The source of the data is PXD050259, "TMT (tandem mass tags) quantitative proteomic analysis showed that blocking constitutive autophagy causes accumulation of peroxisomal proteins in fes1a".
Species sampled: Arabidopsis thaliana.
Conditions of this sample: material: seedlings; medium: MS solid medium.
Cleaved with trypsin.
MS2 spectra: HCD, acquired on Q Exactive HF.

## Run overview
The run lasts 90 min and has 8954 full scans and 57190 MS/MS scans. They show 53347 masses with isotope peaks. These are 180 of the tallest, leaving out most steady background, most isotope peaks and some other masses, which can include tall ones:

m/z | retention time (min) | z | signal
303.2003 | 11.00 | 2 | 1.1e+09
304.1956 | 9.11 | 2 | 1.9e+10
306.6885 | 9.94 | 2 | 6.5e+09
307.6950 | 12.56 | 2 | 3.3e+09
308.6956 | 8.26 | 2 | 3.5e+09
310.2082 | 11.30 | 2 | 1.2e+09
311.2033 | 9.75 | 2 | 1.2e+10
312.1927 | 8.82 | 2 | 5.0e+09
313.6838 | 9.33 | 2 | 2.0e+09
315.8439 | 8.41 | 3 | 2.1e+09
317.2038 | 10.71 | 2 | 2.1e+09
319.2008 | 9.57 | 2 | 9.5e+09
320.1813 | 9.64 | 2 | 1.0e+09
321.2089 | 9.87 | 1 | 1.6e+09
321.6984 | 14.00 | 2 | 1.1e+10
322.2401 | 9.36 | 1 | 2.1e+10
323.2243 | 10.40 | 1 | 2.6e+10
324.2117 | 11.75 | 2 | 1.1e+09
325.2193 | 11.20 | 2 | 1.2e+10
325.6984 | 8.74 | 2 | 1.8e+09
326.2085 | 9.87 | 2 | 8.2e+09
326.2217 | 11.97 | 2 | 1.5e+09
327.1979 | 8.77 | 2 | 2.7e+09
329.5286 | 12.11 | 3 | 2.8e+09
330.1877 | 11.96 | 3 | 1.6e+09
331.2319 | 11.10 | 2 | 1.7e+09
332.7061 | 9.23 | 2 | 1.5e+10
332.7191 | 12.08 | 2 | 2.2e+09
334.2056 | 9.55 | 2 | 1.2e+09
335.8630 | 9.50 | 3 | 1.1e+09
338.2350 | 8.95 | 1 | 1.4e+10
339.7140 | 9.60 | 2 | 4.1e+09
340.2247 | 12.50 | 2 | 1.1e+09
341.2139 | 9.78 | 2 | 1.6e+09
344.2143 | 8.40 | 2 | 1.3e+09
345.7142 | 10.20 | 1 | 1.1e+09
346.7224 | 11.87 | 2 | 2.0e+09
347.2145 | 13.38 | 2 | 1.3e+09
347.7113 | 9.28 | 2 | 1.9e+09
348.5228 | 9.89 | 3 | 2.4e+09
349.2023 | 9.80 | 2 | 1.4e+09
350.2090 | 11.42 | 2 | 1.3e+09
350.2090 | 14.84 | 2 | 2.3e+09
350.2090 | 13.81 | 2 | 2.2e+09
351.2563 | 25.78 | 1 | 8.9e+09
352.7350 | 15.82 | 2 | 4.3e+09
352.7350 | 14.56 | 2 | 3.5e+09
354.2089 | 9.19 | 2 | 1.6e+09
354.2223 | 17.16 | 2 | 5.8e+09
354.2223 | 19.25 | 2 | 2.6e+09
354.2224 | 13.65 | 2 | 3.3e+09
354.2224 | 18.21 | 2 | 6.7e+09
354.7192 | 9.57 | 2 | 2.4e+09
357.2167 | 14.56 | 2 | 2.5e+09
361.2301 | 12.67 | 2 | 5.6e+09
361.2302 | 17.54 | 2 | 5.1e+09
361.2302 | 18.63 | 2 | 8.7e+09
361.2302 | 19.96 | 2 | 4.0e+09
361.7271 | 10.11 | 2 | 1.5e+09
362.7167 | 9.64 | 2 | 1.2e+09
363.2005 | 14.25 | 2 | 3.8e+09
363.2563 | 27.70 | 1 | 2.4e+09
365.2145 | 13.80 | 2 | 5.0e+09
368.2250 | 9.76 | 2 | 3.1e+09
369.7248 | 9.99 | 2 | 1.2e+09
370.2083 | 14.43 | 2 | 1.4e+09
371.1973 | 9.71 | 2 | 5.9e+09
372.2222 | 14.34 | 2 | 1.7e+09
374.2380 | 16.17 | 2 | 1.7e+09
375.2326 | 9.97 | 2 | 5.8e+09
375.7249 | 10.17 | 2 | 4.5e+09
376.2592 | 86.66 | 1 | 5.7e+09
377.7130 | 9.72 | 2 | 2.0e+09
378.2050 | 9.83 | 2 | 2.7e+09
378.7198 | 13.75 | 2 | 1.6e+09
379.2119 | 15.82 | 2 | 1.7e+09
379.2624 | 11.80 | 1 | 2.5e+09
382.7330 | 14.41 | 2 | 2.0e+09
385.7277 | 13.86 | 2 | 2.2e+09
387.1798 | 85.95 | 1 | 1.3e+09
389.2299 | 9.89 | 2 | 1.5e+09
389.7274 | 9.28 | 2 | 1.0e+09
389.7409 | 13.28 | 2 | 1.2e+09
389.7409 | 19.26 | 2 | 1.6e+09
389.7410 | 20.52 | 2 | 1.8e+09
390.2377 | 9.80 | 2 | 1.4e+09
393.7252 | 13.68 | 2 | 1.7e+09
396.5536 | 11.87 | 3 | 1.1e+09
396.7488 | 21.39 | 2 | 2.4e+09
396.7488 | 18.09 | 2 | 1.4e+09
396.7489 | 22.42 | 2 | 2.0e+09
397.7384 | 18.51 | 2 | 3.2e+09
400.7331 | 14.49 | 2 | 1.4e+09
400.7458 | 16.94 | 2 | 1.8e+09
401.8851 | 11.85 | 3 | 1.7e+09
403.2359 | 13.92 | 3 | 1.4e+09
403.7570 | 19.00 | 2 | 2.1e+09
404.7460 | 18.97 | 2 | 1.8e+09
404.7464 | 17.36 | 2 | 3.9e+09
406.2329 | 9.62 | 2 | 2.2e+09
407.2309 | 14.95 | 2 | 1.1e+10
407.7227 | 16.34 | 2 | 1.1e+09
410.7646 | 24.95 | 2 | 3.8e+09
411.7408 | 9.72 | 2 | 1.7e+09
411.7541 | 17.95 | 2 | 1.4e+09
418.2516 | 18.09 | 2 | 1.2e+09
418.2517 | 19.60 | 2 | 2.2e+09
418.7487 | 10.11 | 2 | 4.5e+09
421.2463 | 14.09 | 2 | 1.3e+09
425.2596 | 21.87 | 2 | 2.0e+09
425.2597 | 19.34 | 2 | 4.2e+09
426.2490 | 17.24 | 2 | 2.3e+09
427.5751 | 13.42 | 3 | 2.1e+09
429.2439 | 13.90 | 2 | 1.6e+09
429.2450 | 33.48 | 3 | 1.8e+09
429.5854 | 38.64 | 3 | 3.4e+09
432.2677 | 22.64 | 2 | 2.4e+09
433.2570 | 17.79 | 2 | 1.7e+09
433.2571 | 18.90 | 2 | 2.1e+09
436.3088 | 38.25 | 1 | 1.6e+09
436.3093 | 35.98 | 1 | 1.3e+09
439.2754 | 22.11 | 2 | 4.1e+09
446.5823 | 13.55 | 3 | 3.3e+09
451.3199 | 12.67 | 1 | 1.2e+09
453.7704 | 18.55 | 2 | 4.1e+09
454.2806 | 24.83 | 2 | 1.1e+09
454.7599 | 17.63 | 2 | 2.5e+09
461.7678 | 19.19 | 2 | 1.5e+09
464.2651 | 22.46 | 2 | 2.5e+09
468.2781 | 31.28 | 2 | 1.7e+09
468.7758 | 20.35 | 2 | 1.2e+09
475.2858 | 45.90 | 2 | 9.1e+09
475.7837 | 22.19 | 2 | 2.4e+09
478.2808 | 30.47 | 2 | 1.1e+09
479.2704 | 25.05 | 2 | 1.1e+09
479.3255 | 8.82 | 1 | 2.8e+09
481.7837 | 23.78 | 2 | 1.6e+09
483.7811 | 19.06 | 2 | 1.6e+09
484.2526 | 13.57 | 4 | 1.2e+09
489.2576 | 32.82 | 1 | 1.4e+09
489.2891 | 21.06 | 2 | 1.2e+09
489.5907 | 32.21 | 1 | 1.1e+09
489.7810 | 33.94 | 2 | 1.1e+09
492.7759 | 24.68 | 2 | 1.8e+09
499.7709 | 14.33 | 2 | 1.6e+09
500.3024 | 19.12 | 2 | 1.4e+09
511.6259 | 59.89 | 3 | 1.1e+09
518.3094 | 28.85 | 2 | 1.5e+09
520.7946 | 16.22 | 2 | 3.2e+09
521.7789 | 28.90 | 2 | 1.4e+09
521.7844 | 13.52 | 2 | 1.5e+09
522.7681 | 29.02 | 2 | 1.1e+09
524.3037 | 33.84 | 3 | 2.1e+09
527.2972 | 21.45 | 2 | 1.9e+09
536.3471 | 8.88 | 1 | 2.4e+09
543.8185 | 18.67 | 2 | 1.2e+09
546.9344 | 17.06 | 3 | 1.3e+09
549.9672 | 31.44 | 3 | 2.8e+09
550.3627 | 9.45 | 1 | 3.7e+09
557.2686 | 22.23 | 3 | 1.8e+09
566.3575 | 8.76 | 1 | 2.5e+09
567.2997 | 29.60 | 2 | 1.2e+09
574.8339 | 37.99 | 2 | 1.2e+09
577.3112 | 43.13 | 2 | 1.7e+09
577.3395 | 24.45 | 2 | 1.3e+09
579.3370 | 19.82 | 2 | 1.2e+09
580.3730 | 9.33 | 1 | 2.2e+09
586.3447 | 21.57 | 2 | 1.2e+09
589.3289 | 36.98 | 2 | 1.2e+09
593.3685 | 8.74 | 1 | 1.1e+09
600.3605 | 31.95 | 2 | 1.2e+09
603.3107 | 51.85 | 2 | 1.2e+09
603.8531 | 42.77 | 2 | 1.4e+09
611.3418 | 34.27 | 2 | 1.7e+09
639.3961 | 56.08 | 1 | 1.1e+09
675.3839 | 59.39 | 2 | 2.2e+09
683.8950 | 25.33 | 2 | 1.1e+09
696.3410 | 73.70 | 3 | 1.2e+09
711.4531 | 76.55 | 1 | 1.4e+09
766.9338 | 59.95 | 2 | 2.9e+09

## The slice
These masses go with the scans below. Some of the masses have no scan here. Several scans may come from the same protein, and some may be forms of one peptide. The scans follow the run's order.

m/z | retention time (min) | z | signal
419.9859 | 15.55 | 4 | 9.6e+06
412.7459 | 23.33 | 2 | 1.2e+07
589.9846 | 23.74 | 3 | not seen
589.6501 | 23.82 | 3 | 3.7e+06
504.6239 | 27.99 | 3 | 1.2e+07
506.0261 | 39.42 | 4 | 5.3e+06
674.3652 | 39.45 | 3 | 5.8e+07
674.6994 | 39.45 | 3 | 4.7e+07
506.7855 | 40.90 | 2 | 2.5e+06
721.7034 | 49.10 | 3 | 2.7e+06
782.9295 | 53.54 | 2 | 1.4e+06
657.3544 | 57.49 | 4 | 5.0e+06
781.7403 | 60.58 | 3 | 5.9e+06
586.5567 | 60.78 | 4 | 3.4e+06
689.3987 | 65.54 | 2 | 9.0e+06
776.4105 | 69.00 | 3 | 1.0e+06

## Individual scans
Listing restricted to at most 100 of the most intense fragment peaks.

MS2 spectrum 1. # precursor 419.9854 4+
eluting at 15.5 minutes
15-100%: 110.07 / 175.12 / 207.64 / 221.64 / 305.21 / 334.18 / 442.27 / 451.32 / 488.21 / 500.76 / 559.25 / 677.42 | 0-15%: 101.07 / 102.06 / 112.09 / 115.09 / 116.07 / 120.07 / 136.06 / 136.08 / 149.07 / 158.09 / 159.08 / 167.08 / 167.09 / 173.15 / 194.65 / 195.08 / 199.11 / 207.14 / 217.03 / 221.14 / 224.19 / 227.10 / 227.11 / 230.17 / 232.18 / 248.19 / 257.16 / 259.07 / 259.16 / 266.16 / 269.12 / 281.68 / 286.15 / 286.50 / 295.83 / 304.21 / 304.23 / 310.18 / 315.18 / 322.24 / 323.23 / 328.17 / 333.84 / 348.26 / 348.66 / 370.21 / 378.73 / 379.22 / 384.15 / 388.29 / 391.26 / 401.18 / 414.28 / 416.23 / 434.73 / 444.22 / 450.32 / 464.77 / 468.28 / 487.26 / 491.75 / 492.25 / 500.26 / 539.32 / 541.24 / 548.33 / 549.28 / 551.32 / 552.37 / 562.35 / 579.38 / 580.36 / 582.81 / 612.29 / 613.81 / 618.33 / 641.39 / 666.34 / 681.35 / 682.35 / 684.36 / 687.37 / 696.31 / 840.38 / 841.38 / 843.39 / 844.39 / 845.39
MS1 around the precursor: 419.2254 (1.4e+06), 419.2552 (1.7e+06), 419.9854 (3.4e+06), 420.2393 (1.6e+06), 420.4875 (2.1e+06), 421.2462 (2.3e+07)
Call: [+304.2071]-HASREDPEK[+304.2071], 99%
Assignments: E immonium 102.06; H immonium 110.07; R-NH3 immonium 112.09; b_1 2+ 221.64; b_2 2+ 257.16; y_2-H2O 2+ 281.68; b_5 3+ 295.83; cleaved tag 305.21; int(ASR) 315.18; b_6 3+ 334.18; b_4-NH3 2+ 370.21; b_4 2+ 378.73; int(RED) 401.18; a_1 414.28; b_5-NH3 2+ 434.73; b_1 442.27; int(ASRE) 444.22; y_1 451.32; int(SRED) 488.21; b_6-H2O 2+ 491.75; b_6-NH3 2+ 492.25; b_6 2+ 500.76; b_7 2+ 549.28; y_2-H2O 562.35; y_2 580.36; y_7 2+ 582.81; b_8 2+ 613.81; y_8 2+ 618.33; y_3 677.42

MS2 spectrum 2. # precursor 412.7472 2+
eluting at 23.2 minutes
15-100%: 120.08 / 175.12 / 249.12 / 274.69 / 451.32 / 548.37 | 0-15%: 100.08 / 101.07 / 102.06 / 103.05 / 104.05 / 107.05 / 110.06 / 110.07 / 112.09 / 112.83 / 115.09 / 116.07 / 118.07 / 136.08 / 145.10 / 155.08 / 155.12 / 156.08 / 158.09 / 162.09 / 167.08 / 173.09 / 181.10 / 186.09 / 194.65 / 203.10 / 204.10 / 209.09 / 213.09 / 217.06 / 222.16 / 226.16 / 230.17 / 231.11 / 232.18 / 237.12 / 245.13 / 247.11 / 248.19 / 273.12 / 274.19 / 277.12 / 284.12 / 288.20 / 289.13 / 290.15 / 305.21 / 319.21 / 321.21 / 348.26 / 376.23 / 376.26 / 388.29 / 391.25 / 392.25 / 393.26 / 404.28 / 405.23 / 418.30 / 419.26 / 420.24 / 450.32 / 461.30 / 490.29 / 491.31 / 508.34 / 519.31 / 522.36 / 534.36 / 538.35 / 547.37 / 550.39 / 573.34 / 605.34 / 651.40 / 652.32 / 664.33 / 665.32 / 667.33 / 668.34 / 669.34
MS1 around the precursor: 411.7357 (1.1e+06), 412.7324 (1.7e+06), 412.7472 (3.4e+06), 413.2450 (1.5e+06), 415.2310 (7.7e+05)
Call: unidentified

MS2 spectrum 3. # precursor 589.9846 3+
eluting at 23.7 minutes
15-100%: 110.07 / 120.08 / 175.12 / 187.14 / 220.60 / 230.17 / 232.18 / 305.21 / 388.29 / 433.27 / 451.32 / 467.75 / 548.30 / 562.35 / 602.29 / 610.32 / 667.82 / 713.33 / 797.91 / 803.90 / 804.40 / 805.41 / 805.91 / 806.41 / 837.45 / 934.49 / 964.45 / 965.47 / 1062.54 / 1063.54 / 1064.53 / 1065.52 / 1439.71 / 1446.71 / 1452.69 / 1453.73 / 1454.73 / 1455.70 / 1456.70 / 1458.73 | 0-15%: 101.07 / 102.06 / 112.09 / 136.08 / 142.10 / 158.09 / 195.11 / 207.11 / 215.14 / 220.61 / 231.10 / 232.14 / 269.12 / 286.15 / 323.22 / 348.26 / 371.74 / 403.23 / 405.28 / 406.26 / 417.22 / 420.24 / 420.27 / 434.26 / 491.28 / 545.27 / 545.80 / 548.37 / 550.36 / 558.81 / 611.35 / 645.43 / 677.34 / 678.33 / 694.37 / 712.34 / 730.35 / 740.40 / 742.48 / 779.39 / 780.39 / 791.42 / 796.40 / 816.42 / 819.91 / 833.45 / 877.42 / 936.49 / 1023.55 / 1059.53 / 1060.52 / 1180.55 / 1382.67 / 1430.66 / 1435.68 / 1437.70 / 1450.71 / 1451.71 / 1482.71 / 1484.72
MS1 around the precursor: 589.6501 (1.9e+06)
Call: [+304.2071]-QDERPPEC[+57.0215]K[+304.2071] at M+1, 99%
Assignments: Q immonium 101.07; E immonium 102.06; R-NH3 immonium 112.09; cleaved tag 305.21; a_1 405.28; b_4 2+ 417.22; b_1 433.27; y_1 451.32; y_5 2+ 467.75; y_6 2+ 545.80; b_2 548.30; y_7 2+ 610.32; y_2 611.35; b_3 677.34; y_3 740.40; b_4-NH3 816.42; b_4 833.45; y_4 837.45; y_5 934.49

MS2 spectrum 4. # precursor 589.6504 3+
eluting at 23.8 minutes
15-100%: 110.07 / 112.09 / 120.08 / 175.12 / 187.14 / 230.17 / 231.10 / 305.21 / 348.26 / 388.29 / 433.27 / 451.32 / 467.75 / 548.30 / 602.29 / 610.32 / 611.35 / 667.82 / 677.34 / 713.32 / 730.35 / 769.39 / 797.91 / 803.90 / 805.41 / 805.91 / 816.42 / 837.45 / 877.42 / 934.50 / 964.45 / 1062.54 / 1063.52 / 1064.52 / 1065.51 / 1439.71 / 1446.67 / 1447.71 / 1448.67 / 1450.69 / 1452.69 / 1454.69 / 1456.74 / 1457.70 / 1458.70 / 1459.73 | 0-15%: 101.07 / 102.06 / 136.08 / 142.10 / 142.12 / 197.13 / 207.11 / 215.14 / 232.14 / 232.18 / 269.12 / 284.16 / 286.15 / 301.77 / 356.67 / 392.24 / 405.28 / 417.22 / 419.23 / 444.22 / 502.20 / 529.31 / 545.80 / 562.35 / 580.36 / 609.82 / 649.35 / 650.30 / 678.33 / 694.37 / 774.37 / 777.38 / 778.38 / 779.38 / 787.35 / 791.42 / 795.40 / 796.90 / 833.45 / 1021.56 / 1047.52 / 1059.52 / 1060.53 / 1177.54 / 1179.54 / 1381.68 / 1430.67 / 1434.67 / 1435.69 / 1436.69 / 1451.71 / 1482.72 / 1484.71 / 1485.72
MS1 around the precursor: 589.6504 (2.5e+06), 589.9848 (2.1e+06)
Call: [+304.2071]-QDERPPEC[+57.0215]K[+304.2071], 99%
Assignments: Q immonium 101.07; E immonium 102.06; R-NH3 immonium 112.09; cleaved tag 305.21; a_1 405.28; b_4 2+ 417.22; y_4 2+ 419.23; b_1 433.27; y_1 451.32; y_5 2+ 467.75; y_6 2+ 545.80; b_2 548.30; y_7 2+ 610.32; y_2 611.35; a_3 649.35; b_8-NH3 2+ 650.30; b_3 677.34; b_4-NH3 816.42; b_4 833.45; y_4 837.45; y_5 934.50

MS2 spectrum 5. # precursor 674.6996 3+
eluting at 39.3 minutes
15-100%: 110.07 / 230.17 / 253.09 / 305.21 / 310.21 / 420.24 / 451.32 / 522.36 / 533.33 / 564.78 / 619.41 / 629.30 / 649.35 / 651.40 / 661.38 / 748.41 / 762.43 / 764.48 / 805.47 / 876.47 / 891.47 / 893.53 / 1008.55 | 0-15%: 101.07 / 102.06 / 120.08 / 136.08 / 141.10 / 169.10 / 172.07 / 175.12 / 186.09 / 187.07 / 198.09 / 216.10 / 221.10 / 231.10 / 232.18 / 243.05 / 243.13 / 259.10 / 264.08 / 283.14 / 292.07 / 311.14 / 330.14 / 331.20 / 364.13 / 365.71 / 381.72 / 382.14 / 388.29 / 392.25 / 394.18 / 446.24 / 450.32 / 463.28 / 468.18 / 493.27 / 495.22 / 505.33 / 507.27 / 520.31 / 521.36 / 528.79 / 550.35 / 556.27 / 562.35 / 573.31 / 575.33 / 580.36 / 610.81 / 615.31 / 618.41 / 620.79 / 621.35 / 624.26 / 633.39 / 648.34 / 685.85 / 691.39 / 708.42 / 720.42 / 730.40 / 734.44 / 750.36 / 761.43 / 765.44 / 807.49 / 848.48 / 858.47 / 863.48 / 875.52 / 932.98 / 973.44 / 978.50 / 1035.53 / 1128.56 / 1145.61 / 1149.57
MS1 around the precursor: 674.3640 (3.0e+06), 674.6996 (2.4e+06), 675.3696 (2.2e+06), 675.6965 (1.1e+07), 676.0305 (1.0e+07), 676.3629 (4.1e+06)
Call: [+304.2071]-DIQSQHDELEAK[+304.2071] at M+1, 99%
Assignments: Q immonium 101.07; E immonium 102.06; H immonium 110.07; int(QS-H2O) 198.09; int(QS) 216.10; int(EL) 243.13; int(HD) 253.09; cleaved tag 305.21; int(HDE-H2O) 364.13; int(HDE) 382.14; a_1 392.25; b_1 420.24; y_1 451.32; int(SQHD) 468.18; int(HDEL) 495.22; a_2 505.33; b_6 2+ 507.27; y_2 522.36; b_2 533.33; b_7-NH3 2+ 556.27; b_7 2+ 564.78; y_7 2+ 573.31; b_8-NH3 2+ 620.79; b_8 2+ 629.30; a_3 633.39; y_3 651.40; b_3 661.38; b_9 2+ 685.85; a_4 720.42; b_4-H2O 730.40; b_4 748.41; b_10 2+ 750.36; y_4 764.48; a_5 848.48; b_5-H2O 858.47; y_5-H2O 875.52; b_5 876.47; y_5 893.53; y_6 1008.55; b_7 1128.56; y_7 1145.61

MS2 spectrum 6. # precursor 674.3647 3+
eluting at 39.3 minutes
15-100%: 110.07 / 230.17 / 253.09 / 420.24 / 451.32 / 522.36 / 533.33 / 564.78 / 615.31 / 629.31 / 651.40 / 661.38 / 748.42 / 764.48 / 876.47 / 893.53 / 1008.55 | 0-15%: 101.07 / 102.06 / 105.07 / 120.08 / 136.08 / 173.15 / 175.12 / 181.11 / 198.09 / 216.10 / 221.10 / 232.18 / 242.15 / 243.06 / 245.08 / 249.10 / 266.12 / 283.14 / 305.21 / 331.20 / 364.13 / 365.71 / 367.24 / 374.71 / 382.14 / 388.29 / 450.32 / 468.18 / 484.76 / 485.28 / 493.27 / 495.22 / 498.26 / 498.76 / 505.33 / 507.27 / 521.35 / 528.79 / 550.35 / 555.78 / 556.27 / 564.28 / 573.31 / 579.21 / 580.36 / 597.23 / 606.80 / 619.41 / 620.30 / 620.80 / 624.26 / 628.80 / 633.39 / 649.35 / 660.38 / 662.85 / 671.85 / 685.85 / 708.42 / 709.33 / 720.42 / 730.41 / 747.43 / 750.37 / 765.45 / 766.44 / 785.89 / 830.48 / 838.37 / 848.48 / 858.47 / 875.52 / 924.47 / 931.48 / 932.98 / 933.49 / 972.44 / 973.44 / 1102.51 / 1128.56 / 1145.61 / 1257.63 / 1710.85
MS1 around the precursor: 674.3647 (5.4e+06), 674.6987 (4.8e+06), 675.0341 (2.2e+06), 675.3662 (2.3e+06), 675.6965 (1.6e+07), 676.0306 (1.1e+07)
Call: [+304.2071]-DIQSQHDELEAK[+304.2071], 99%
Assignments: Q immonium 101.07; E immonium 102.06; H immonium 110.07; int(QS-H2O) 198.09; int(QS) 216.10; int(IQ) 242.15; int(DE) 245.08; int(HD) 253.09; int(QH) 266.12; cleaved tag 305.21; int(HDE-H2O) 364.13; int(HDE) 382.14; b_1 420.24; y_1 451.32; int(SQHD) 468.18; int(HDEL) 495.22; b_6-H2O 2+ 498.26; b_6-NH3 2+ 498.76; a_2 505.33; b_6 2+ 507.27; y_2 522.36; b_2 533.33; b_7-H2O 2+ 555.78; b_7-NH3 2+ 556.27; b_7 2+ 564.78; y_7 2+ 573.31; b_8-H2O 2+ 620.30; b_8-NH3 2+ 620.80; b_8 2+ 629.31; a_3 633.39; y_3 651.40; b_3 661.38; y_9-H2O 2+ 671.85; b_9 2+ 685.85; a_4 720.42; b_4-H2O 730.41; b_4 748.42; b_10 2+ 750.37; y_4 764.48; b_11 2+ 785.89; a_5 848.48; b_5-H2O 858.47; y_5-H2O 875.52; b_5 876.47; y_5 893.53; y_6 1008.55; b_7 1128.56; y_7 1145.61

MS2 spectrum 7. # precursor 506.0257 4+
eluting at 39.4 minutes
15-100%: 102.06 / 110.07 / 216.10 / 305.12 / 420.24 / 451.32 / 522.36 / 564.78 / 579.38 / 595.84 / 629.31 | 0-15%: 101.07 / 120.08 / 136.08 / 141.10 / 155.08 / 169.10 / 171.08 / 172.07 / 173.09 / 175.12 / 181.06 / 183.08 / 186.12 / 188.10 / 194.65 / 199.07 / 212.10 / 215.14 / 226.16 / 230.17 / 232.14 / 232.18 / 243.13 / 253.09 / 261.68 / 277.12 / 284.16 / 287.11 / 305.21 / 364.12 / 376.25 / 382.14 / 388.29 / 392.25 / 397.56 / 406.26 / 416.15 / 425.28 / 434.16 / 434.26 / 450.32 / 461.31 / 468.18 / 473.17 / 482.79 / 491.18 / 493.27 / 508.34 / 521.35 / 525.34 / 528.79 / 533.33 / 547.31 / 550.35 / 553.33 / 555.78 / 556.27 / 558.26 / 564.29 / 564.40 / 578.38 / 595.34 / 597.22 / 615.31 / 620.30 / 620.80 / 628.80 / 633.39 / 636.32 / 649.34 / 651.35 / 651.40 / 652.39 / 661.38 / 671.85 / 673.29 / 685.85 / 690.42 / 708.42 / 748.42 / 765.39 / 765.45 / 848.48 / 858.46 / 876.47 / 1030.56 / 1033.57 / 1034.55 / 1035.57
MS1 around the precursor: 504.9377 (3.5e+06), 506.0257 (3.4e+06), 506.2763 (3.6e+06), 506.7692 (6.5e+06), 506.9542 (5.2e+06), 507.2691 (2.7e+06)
The same neutral mass as scan 6, in a different charge state and at about the same time. The peaks in common include scan 6's b_4, b_5, b_7 2+, b_8 2+, b_9 2+, y_1, y_2 and y_3.
Call: [+304.2071]-DIQSQHDELEAK[+304.2071], 99%
Assignments: Q immonium 101.07; E immonium 102.06; H immonium 110.07; int(QS-CO) 188.10; int(EL-CO) 215.14; int(QS) 216.10; y_1 2+ 226.16; int(EL) 243.13; int(HD) 253.09; y_2 2+ 261.68; cleaved tag 305.21; int(HDE-H2O) 364.12; int(HDE) 382.14; a_1 392.25; b_1 420.24; y_1 451.32; int(SQHD) 468.18; y_2 522.36; b_2 533.33; b_7-H2O 2+ 555.78; b_7-NH3 2+ 556.27; b_7 2+ 564.78; b_8-H2O 2+ 620.30; b_8-NH3 2+ 620.80; b_8 2+ 629.31; a_3 633.39; y_3 651.40; b_3 661.38; y_9-H2O 2+ 671.85; b_9 2+ 685.85; b_4 748.42; a_5 848.48; b_5-H2O 858.46; b_5 876.47

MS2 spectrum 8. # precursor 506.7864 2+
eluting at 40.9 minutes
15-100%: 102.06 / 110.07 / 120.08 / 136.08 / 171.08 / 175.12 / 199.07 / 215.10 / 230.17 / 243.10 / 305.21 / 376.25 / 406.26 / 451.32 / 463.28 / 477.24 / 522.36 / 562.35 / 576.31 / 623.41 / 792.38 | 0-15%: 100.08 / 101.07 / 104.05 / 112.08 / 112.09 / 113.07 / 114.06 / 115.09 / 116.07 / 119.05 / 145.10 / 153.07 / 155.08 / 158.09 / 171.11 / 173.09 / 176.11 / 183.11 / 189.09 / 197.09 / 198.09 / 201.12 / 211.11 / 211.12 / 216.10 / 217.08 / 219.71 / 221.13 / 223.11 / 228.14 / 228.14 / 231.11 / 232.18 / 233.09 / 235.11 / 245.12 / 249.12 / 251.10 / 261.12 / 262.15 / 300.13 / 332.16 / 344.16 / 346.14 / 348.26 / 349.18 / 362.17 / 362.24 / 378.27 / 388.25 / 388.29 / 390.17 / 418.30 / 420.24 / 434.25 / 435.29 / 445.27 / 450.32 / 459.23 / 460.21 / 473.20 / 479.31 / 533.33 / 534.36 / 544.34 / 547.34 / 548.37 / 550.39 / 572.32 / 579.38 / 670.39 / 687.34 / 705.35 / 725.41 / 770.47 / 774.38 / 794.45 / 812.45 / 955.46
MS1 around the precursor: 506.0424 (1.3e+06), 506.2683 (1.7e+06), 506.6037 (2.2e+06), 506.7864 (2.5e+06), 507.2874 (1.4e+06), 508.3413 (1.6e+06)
Call: no peptide assigned
Seems to contain ions of: [+304.2071]-ASVYSEVQSSR, charge 3, m/z 506.27; its peaks: y_1 175.12; y_2 262.15; y_3 349.18; b_2 463.28; y_4 477.24; b_3 562.35; y_5 576.31; y_6 705.35; b_4 725.41; y_7 792.38

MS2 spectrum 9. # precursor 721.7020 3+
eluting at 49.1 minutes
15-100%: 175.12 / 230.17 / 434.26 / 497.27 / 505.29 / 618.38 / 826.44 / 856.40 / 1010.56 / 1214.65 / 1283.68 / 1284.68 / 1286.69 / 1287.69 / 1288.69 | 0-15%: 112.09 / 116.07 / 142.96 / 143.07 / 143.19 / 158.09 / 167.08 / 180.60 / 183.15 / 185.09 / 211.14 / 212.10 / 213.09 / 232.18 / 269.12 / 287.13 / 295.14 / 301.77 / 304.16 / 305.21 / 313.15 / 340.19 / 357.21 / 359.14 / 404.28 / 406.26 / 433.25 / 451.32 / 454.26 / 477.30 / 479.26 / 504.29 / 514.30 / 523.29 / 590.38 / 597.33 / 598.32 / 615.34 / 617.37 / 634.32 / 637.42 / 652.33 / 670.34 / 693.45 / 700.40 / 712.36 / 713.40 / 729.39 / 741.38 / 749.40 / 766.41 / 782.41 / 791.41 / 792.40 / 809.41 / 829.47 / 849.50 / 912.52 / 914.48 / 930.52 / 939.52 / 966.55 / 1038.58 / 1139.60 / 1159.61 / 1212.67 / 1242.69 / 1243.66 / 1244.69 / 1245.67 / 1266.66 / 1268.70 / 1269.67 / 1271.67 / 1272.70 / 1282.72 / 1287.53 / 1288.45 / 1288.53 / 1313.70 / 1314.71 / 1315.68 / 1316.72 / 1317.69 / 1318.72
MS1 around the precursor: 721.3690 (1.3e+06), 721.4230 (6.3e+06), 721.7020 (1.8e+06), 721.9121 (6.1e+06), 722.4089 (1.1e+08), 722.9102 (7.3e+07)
Call: unknown

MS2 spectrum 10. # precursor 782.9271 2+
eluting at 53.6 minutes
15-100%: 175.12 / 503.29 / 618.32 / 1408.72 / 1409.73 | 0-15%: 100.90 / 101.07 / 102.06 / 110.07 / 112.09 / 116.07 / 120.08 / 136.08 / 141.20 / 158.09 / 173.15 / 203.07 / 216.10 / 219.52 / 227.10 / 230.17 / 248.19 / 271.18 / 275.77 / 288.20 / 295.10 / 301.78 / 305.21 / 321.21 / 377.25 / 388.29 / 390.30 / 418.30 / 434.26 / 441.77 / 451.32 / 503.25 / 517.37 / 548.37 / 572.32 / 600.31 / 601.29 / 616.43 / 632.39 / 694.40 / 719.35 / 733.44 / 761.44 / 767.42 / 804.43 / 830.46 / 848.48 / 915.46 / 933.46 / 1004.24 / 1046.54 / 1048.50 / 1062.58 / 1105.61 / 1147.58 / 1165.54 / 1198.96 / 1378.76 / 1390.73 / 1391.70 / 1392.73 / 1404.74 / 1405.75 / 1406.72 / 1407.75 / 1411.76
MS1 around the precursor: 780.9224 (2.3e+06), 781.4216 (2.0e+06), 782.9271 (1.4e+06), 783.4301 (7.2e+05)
Call: [+304.2071]-LVDESVN[+0.9840]SQLR, 99%
Assignments: Q immonium 101.07; E immonium 102.06; R-NH3 immonium 112.09; y_1-NH3 158.09; y_1 175.12; int(N[+0.9840]S) 203.07; int(SQ) 216.10; y_2-NH3 271.18; y_2 288.20; cleaved tag 305.21; a_1 390.30; b_1 418.30; y_4 503.29; b_2 517.37; y_5-H2O 600.31; y_5-NH3 601.29; y_5 618.32; b_3 632.39; a_4 733.44; b_4 761.44; y_7 804.43; b_5-H2O 830.46; b_5 848.48; y_8 933.46; b_10 1390.73

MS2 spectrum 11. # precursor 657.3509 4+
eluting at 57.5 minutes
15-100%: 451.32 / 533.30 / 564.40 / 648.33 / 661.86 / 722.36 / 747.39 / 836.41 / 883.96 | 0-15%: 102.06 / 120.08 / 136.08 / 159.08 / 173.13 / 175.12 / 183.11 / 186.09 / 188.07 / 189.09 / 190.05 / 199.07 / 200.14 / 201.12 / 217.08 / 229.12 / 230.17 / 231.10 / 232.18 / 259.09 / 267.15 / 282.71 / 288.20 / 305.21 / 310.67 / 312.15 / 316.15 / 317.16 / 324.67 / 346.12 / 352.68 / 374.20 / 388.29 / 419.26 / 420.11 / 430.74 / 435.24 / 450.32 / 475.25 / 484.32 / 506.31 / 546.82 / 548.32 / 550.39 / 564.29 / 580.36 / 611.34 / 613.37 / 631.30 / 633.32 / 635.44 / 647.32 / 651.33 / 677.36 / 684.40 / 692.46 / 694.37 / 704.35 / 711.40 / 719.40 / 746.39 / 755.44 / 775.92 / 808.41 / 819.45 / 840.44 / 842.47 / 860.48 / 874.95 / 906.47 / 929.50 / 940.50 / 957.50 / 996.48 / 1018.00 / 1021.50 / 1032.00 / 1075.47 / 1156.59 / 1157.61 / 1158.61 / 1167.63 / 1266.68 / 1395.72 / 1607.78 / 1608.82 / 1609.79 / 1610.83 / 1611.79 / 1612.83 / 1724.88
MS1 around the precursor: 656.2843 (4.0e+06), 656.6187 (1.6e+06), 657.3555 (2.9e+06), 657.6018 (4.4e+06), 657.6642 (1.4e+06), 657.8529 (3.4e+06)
Call: [+304.2071]-NNDVISEEVTERDEGALK[+304.2071], 99%
Assignments: E immonium 102.06; int(IS-CO) 173.13; int(IS-H2O) 183.11; int(SE-CO) 189.09; int(SE-H2O) 199.07; int(IS) 201.12; int(SE) 217.08; int(EV) 229.12; int(TE) 231.10; int(EE) 259.09; y_2 2+ 282.71; cleaved tag 305.21; int(SEE) 346.12; b_1 419.26; y_1 451.32; b_2 533.30; y_7 2+ 546.82; y_2 564.40; y_8 2+ 611.34; b_3-NH3 631.30; y_3 635.44; b_3 648.33; y_9 2+ 661.86; y_4 692.46; y_10 2+ 711.40; a_4 719.40; b_4 747.39; y_11 2+ 775.92; y_12 2+ 840.44; b_5-H2O 842.47; b_5 860.48; y_13-H2O 2+ 874.95; y_13 2+ 883.96; b_6-H2O 929.50; y_14 2+ 940.50; b_15 2+ 996.48; b_16 2+ 1032.00
Further peaks fit a co-eluting peptide: [+304.2071]-GSDSANLDSAAEIM[+15.9949]IR, charge 3, m/z 657.33; its peaks: y_1 175.12; y_2 288.20; y_3 435.24; y_4 548.32; b_3 564.29; b_4 651.33; y_5 677.36; b_5 722.36; b_6 836.41; y_8 906.47; y_9 1021.50

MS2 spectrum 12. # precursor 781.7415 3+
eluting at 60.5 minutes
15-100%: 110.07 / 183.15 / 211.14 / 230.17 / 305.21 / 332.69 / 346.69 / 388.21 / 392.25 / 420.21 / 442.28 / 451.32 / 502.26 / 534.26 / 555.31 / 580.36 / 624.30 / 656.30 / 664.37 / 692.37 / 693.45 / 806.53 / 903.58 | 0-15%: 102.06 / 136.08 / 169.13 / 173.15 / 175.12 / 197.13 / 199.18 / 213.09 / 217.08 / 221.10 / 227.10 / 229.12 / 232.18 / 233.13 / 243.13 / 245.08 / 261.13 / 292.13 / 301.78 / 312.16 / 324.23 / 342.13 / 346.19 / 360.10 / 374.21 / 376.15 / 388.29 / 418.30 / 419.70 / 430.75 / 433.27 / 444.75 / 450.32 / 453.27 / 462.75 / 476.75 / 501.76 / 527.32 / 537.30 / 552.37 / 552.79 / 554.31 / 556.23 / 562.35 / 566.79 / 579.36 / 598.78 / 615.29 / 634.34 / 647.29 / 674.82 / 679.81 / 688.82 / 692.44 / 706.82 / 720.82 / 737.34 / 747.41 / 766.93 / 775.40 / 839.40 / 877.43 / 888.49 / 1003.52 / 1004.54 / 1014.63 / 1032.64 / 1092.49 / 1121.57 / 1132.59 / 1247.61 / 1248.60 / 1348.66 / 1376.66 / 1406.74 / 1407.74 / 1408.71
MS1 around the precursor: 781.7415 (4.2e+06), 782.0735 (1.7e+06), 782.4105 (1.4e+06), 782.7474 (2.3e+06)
Call: [+304.2071]-SYHM[+15.9949]IDEDEPLLEK[+304.2071], 99%
Assignments: E immonium 102.06; H immonium 110.07; Y immonium 136.08; int(PL-CO) 183.15; int(PL) 211.14; int(DE-CO) 217.08; int(EP) 227.10; int(ID) 229.12; int(M[+15.9949]I-CO) 233.13; int(LE) 243.13; int(DE) 245.08; int(M[+15.9949]I) 261.13; cleaved tag 305.21; int(PLL) 324.23; int(DEP) 342.13; b_3 2+ 346.69; int(DED) 360.10; int(M[+15.9949]ID) 376.15; b_1 392.25; b_4 2+ 420.21; y_1 451.32; int(EPLL) 453.27; b_5 2+ 476.75; a_2 527.32; b_6 2+ 534.26; b_2-H2O 537.30; b_2 555.31; y_2-H2O 562.35; y_2 580.36; b_7 2+ 598.78; b_8-H2O 2+ 647.29; b_8 2+ 656.30; a_3 664.37; b_3 692.37; y_3 693.45; b_9 2+ 720.82; b_4-CH4SO 775.40; y_4 806.53; b_4 839.40; b_5-CH4SO 888.49; y_5 903.58; b_6-CH4SO 1003.52

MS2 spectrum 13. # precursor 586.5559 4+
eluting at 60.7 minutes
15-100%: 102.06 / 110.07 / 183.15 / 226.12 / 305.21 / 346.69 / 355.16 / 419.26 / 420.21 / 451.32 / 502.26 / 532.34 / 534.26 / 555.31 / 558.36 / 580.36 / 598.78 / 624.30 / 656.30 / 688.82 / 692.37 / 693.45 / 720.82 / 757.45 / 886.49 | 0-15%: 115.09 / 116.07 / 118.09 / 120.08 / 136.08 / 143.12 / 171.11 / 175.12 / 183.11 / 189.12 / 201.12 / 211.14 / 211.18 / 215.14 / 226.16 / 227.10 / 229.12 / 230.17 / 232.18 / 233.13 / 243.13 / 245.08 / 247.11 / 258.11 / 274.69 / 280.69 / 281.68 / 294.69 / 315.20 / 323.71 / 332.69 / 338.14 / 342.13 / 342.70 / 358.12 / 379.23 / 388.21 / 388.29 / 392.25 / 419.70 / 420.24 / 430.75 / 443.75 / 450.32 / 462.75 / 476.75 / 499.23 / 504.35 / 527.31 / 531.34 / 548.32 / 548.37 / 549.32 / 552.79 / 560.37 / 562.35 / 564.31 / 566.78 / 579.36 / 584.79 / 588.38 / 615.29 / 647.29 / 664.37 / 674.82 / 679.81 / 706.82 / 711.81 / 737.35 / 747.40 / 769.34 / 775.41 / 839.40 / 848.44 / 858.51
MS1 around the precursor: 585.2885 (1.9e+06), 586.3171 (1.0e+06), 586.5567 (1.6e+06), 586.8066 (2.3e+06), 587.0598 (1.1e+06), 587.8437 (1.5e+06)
The same neutral mass as scan 12, at another charge and at about the same time. The peaks in common include that scan's b_5 2+, b_6 2+, b_7 2+, b_8 2+, b_9 2+, y_1, y_2 and y_3.
Call: [+304.2071]-SYHM[+15.9949]IDEDEPLLEK[+304.2071], 99%
Assignments: E immonium 102.06; H immonium 110.07; Y immonium 136.08; int(PL-CO) 183.15; int(ID-CO) 201.12; int(PL) 211.14; int(LE-CO) 215.14; y_1 2+ 226.16; int(EP) 227.10; int(ID) 229.12; int(LE) 243.13; int(DE) 245.08; y_2-H2O 2+ 281.68; cleaved tag 305.21; int(DEP) 342.13; b_3 2+ 346.69; b_1 392.25; b_4 2+ 420.21; y_1 451.32; b_5 2+ 476.75; a_2 527.31; b_6 2+ 534.26; b_2 555.31; y_2-H2O 562.35; y_2 580.36; b_7 2+ 598.78; b_8-H2O 2+ 647.29; b_8 2+ 656.30; a_3 664.37; b_3 692.37; y_3 693.45; b_9-H2O 2+ 711.81; b_9 2+ 720.82; b_10 2+ 769.34; b_4-CH4SO 775.41; b_4 839.40

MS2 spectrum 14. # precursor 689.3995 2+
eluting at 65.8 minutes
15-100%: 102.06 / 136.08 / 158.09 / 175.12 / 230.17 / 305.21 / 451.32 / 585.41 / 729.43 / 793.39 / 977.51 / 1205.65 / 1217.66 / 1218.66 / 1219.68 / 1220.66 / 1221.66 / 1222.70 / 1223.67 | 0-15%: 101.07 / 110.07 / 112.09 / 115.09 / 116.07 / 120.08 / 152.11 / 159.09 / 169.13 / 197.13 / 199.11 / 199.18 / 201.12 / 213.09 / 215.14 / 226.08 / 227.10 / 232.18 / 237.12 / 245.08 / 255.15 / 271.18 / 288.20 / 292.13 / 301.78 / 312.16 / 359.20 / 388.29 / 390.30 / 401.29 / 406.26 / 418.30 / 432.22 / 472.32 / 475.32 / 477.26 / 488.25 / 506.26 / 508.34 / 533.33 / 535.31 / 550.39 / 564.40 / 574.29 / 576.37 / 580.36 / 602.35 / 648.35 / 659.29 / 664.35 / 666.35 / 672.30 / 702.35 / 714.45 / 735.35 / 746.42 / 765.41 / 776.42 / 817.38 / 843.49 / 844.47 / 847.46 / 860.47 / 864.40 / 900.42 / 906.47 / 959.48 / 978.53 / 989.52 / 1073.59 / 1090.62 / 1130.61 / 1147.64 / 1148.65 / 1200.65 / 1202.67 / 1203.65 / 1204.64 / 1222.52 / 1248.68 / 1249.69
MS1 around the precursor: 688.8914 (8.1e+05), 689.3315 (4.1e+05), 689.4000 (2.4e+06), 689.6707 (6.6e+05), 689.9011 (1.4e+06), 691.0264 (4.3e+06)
Call: [+304.2071]-TEEEIALLR, 99%
Assignments: E immonium 102.06; R-NH3 immonium 112.09; y_1-NH3 158.09; y_1 175.12; y_2-NH3 271.18; y_2 288.20; cleaved tag 305.21; y_3 401.29; b_1 406.26; y_4 472.32; b_2 535.31; y_5 585.41; b_3 664.35; y_6 714.45; b_4 793.39; y_7 843.49; b_5 906.47; b_6 977.51

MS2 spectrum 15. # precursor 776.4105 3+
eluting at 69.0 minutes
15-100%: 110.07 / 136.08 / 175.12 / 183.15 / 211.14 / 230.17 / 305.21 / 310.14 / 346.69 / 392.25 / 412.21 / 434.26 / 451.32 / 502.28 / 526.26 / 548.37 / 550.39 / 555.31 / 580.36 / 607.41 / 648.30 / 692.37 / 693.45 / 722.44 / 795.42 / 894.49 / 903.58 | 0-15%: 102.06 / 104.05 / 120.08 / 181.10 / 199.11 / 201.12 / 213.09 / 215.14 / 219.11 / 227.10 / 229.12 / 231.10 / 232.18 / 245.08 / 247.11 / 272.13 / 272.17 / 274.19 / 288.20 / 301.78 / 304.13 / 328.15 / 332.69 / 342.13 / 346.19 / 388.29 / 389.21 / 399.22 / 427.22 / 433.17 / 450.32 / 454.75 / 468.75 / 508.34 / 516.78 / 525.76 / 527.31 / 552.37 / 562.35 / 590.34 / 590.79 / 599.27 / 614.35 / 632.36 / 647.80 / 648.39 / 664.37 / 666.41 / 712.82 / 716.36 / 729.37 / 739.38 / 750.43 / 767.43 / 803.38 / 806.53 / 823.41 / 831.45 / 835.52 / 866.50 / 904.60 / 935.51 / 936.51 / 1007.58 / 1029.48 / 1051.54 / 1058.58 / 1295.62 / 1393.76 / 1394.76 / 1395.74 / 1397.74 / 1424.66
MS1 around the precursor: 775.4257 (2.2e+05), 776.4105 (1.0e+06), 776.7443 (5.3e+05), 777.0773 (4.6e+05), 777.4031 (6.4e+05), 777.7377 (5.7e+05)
Compared with scan 13, the neutral mass is about 15.98 Da lighter. Shared peaks include that scan's b_1, b_2, b_3, b_3 2+, y_1, y_2 and y_3. Moved by the same mass, divided by the ion's charge: scan 13's b_4 to 823.41, b_4 2+ to 412.21, b_5 2+ to 468.75, b_6 2+ to 526.26, b_7 2+ to 590.79.
Call: [+304.2071]-SYHMIDEDEPLLEK[+304.2071], 99%
Assignments: E immonium 102.06; M immonium 104.05; H immonium 110.07; Y immonium 136.08; int(PL-CO) 183.15; int(EP-CO) 199.11; int(ID-CO) 201.12; int(PL) 211.14; int(EP) 227.10; int(ID) 229.12; int(DE) 245.08; cleaved tag 305.21; int(DEP) 342.13; b_3 2+ 346.69; b_1 392.25; b_4 2+ 412.21; y_1 451.32; b_5 2+ 468.75; b_6 2+ 526.26; a_2 527.31; b_2 555.31; y_2-H2O 562.35; y_2 580.36; b_7 2+ 590.79; b_8 2+ 648.30; a_3 664.37; b_3 692.37; y_3 693.45; b_9 2+ 712.82; y_4 806.53; b_4 823.41; y_5 903.58

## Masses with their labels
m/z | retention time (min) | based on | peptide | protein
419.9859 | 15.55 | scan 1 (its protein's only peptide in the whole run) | [+304.2071]-HASREDPEK[+304.2071] | TIR (rests on one peptide)
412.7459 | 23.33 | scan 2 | not assigned | -
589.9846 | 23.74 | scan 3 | [+304.2071]-QDERPPEC[+57.0215]K[+304.2071] at M+1 | NAP1;1
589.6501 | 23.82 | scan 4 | [+304.2071]-QDERPPEC[+57.0215]K[+304.2071] | NAP1;1
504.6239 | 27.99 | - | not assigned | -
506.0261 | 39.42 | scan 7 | [+304.2071]-DIQSQHDELEAK[+304.2071] | NAP1;1
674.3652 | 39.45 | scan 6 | [+304.2071]-DIQSQHDELEAK[+304.2071] | NAP1;1
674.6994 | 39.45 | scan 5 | [+304.2071]-DIQSQHDELEAK[+304.2071] at M+1 | NAP1;1
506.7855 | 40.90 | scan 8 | not assigned | -
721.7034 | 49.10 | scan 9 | not assigned | -
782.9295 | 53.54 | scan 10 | [+304.2071]-LVDESVN[+0.9840]SQLR | Eukaryotic translation initiation factor 3 subunit L (Q8H152)
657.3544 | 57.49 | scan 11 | [+304.2071]-NNDVISEEVTERDEGALK[+304.2071] | NAP1;1
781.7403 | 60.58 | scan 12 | [+304.2071]-SYHM[+15.9949]IDEDEPLLEK[+304.2071] | NAP1;1
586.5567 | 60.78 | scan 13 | [+304.2071]-SYHM[+15.9949]IDEDEPLLEK[+304.2071] | NAP1;1
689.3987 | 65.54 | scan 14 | [+304.2071]-TEEEIALLR | Eukaryotic translation initiation factor 3 subunit L (Q8H152)
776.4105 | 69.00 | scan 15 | [+304.2071]-SYHMIDEDEPLLEK[+304.2071] | NAP1;1

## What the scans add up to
- Scans 3, 4, 5, 6, 7, 11, 12, 13 and 15: 4 peptides of Nucleosome assembly protein 1;1 (NAP1;1, Q9SZI2). These scans cover residues 60-71, 137-154, 190-203 and 362-370 of its 372 residues.
- Scans 10 and 14: 2 peptides of Eukaryotic translation initiation factor 3 subunit L (Q8H152). These scans cover residues 159-167 and 335-345 of its 514 residues.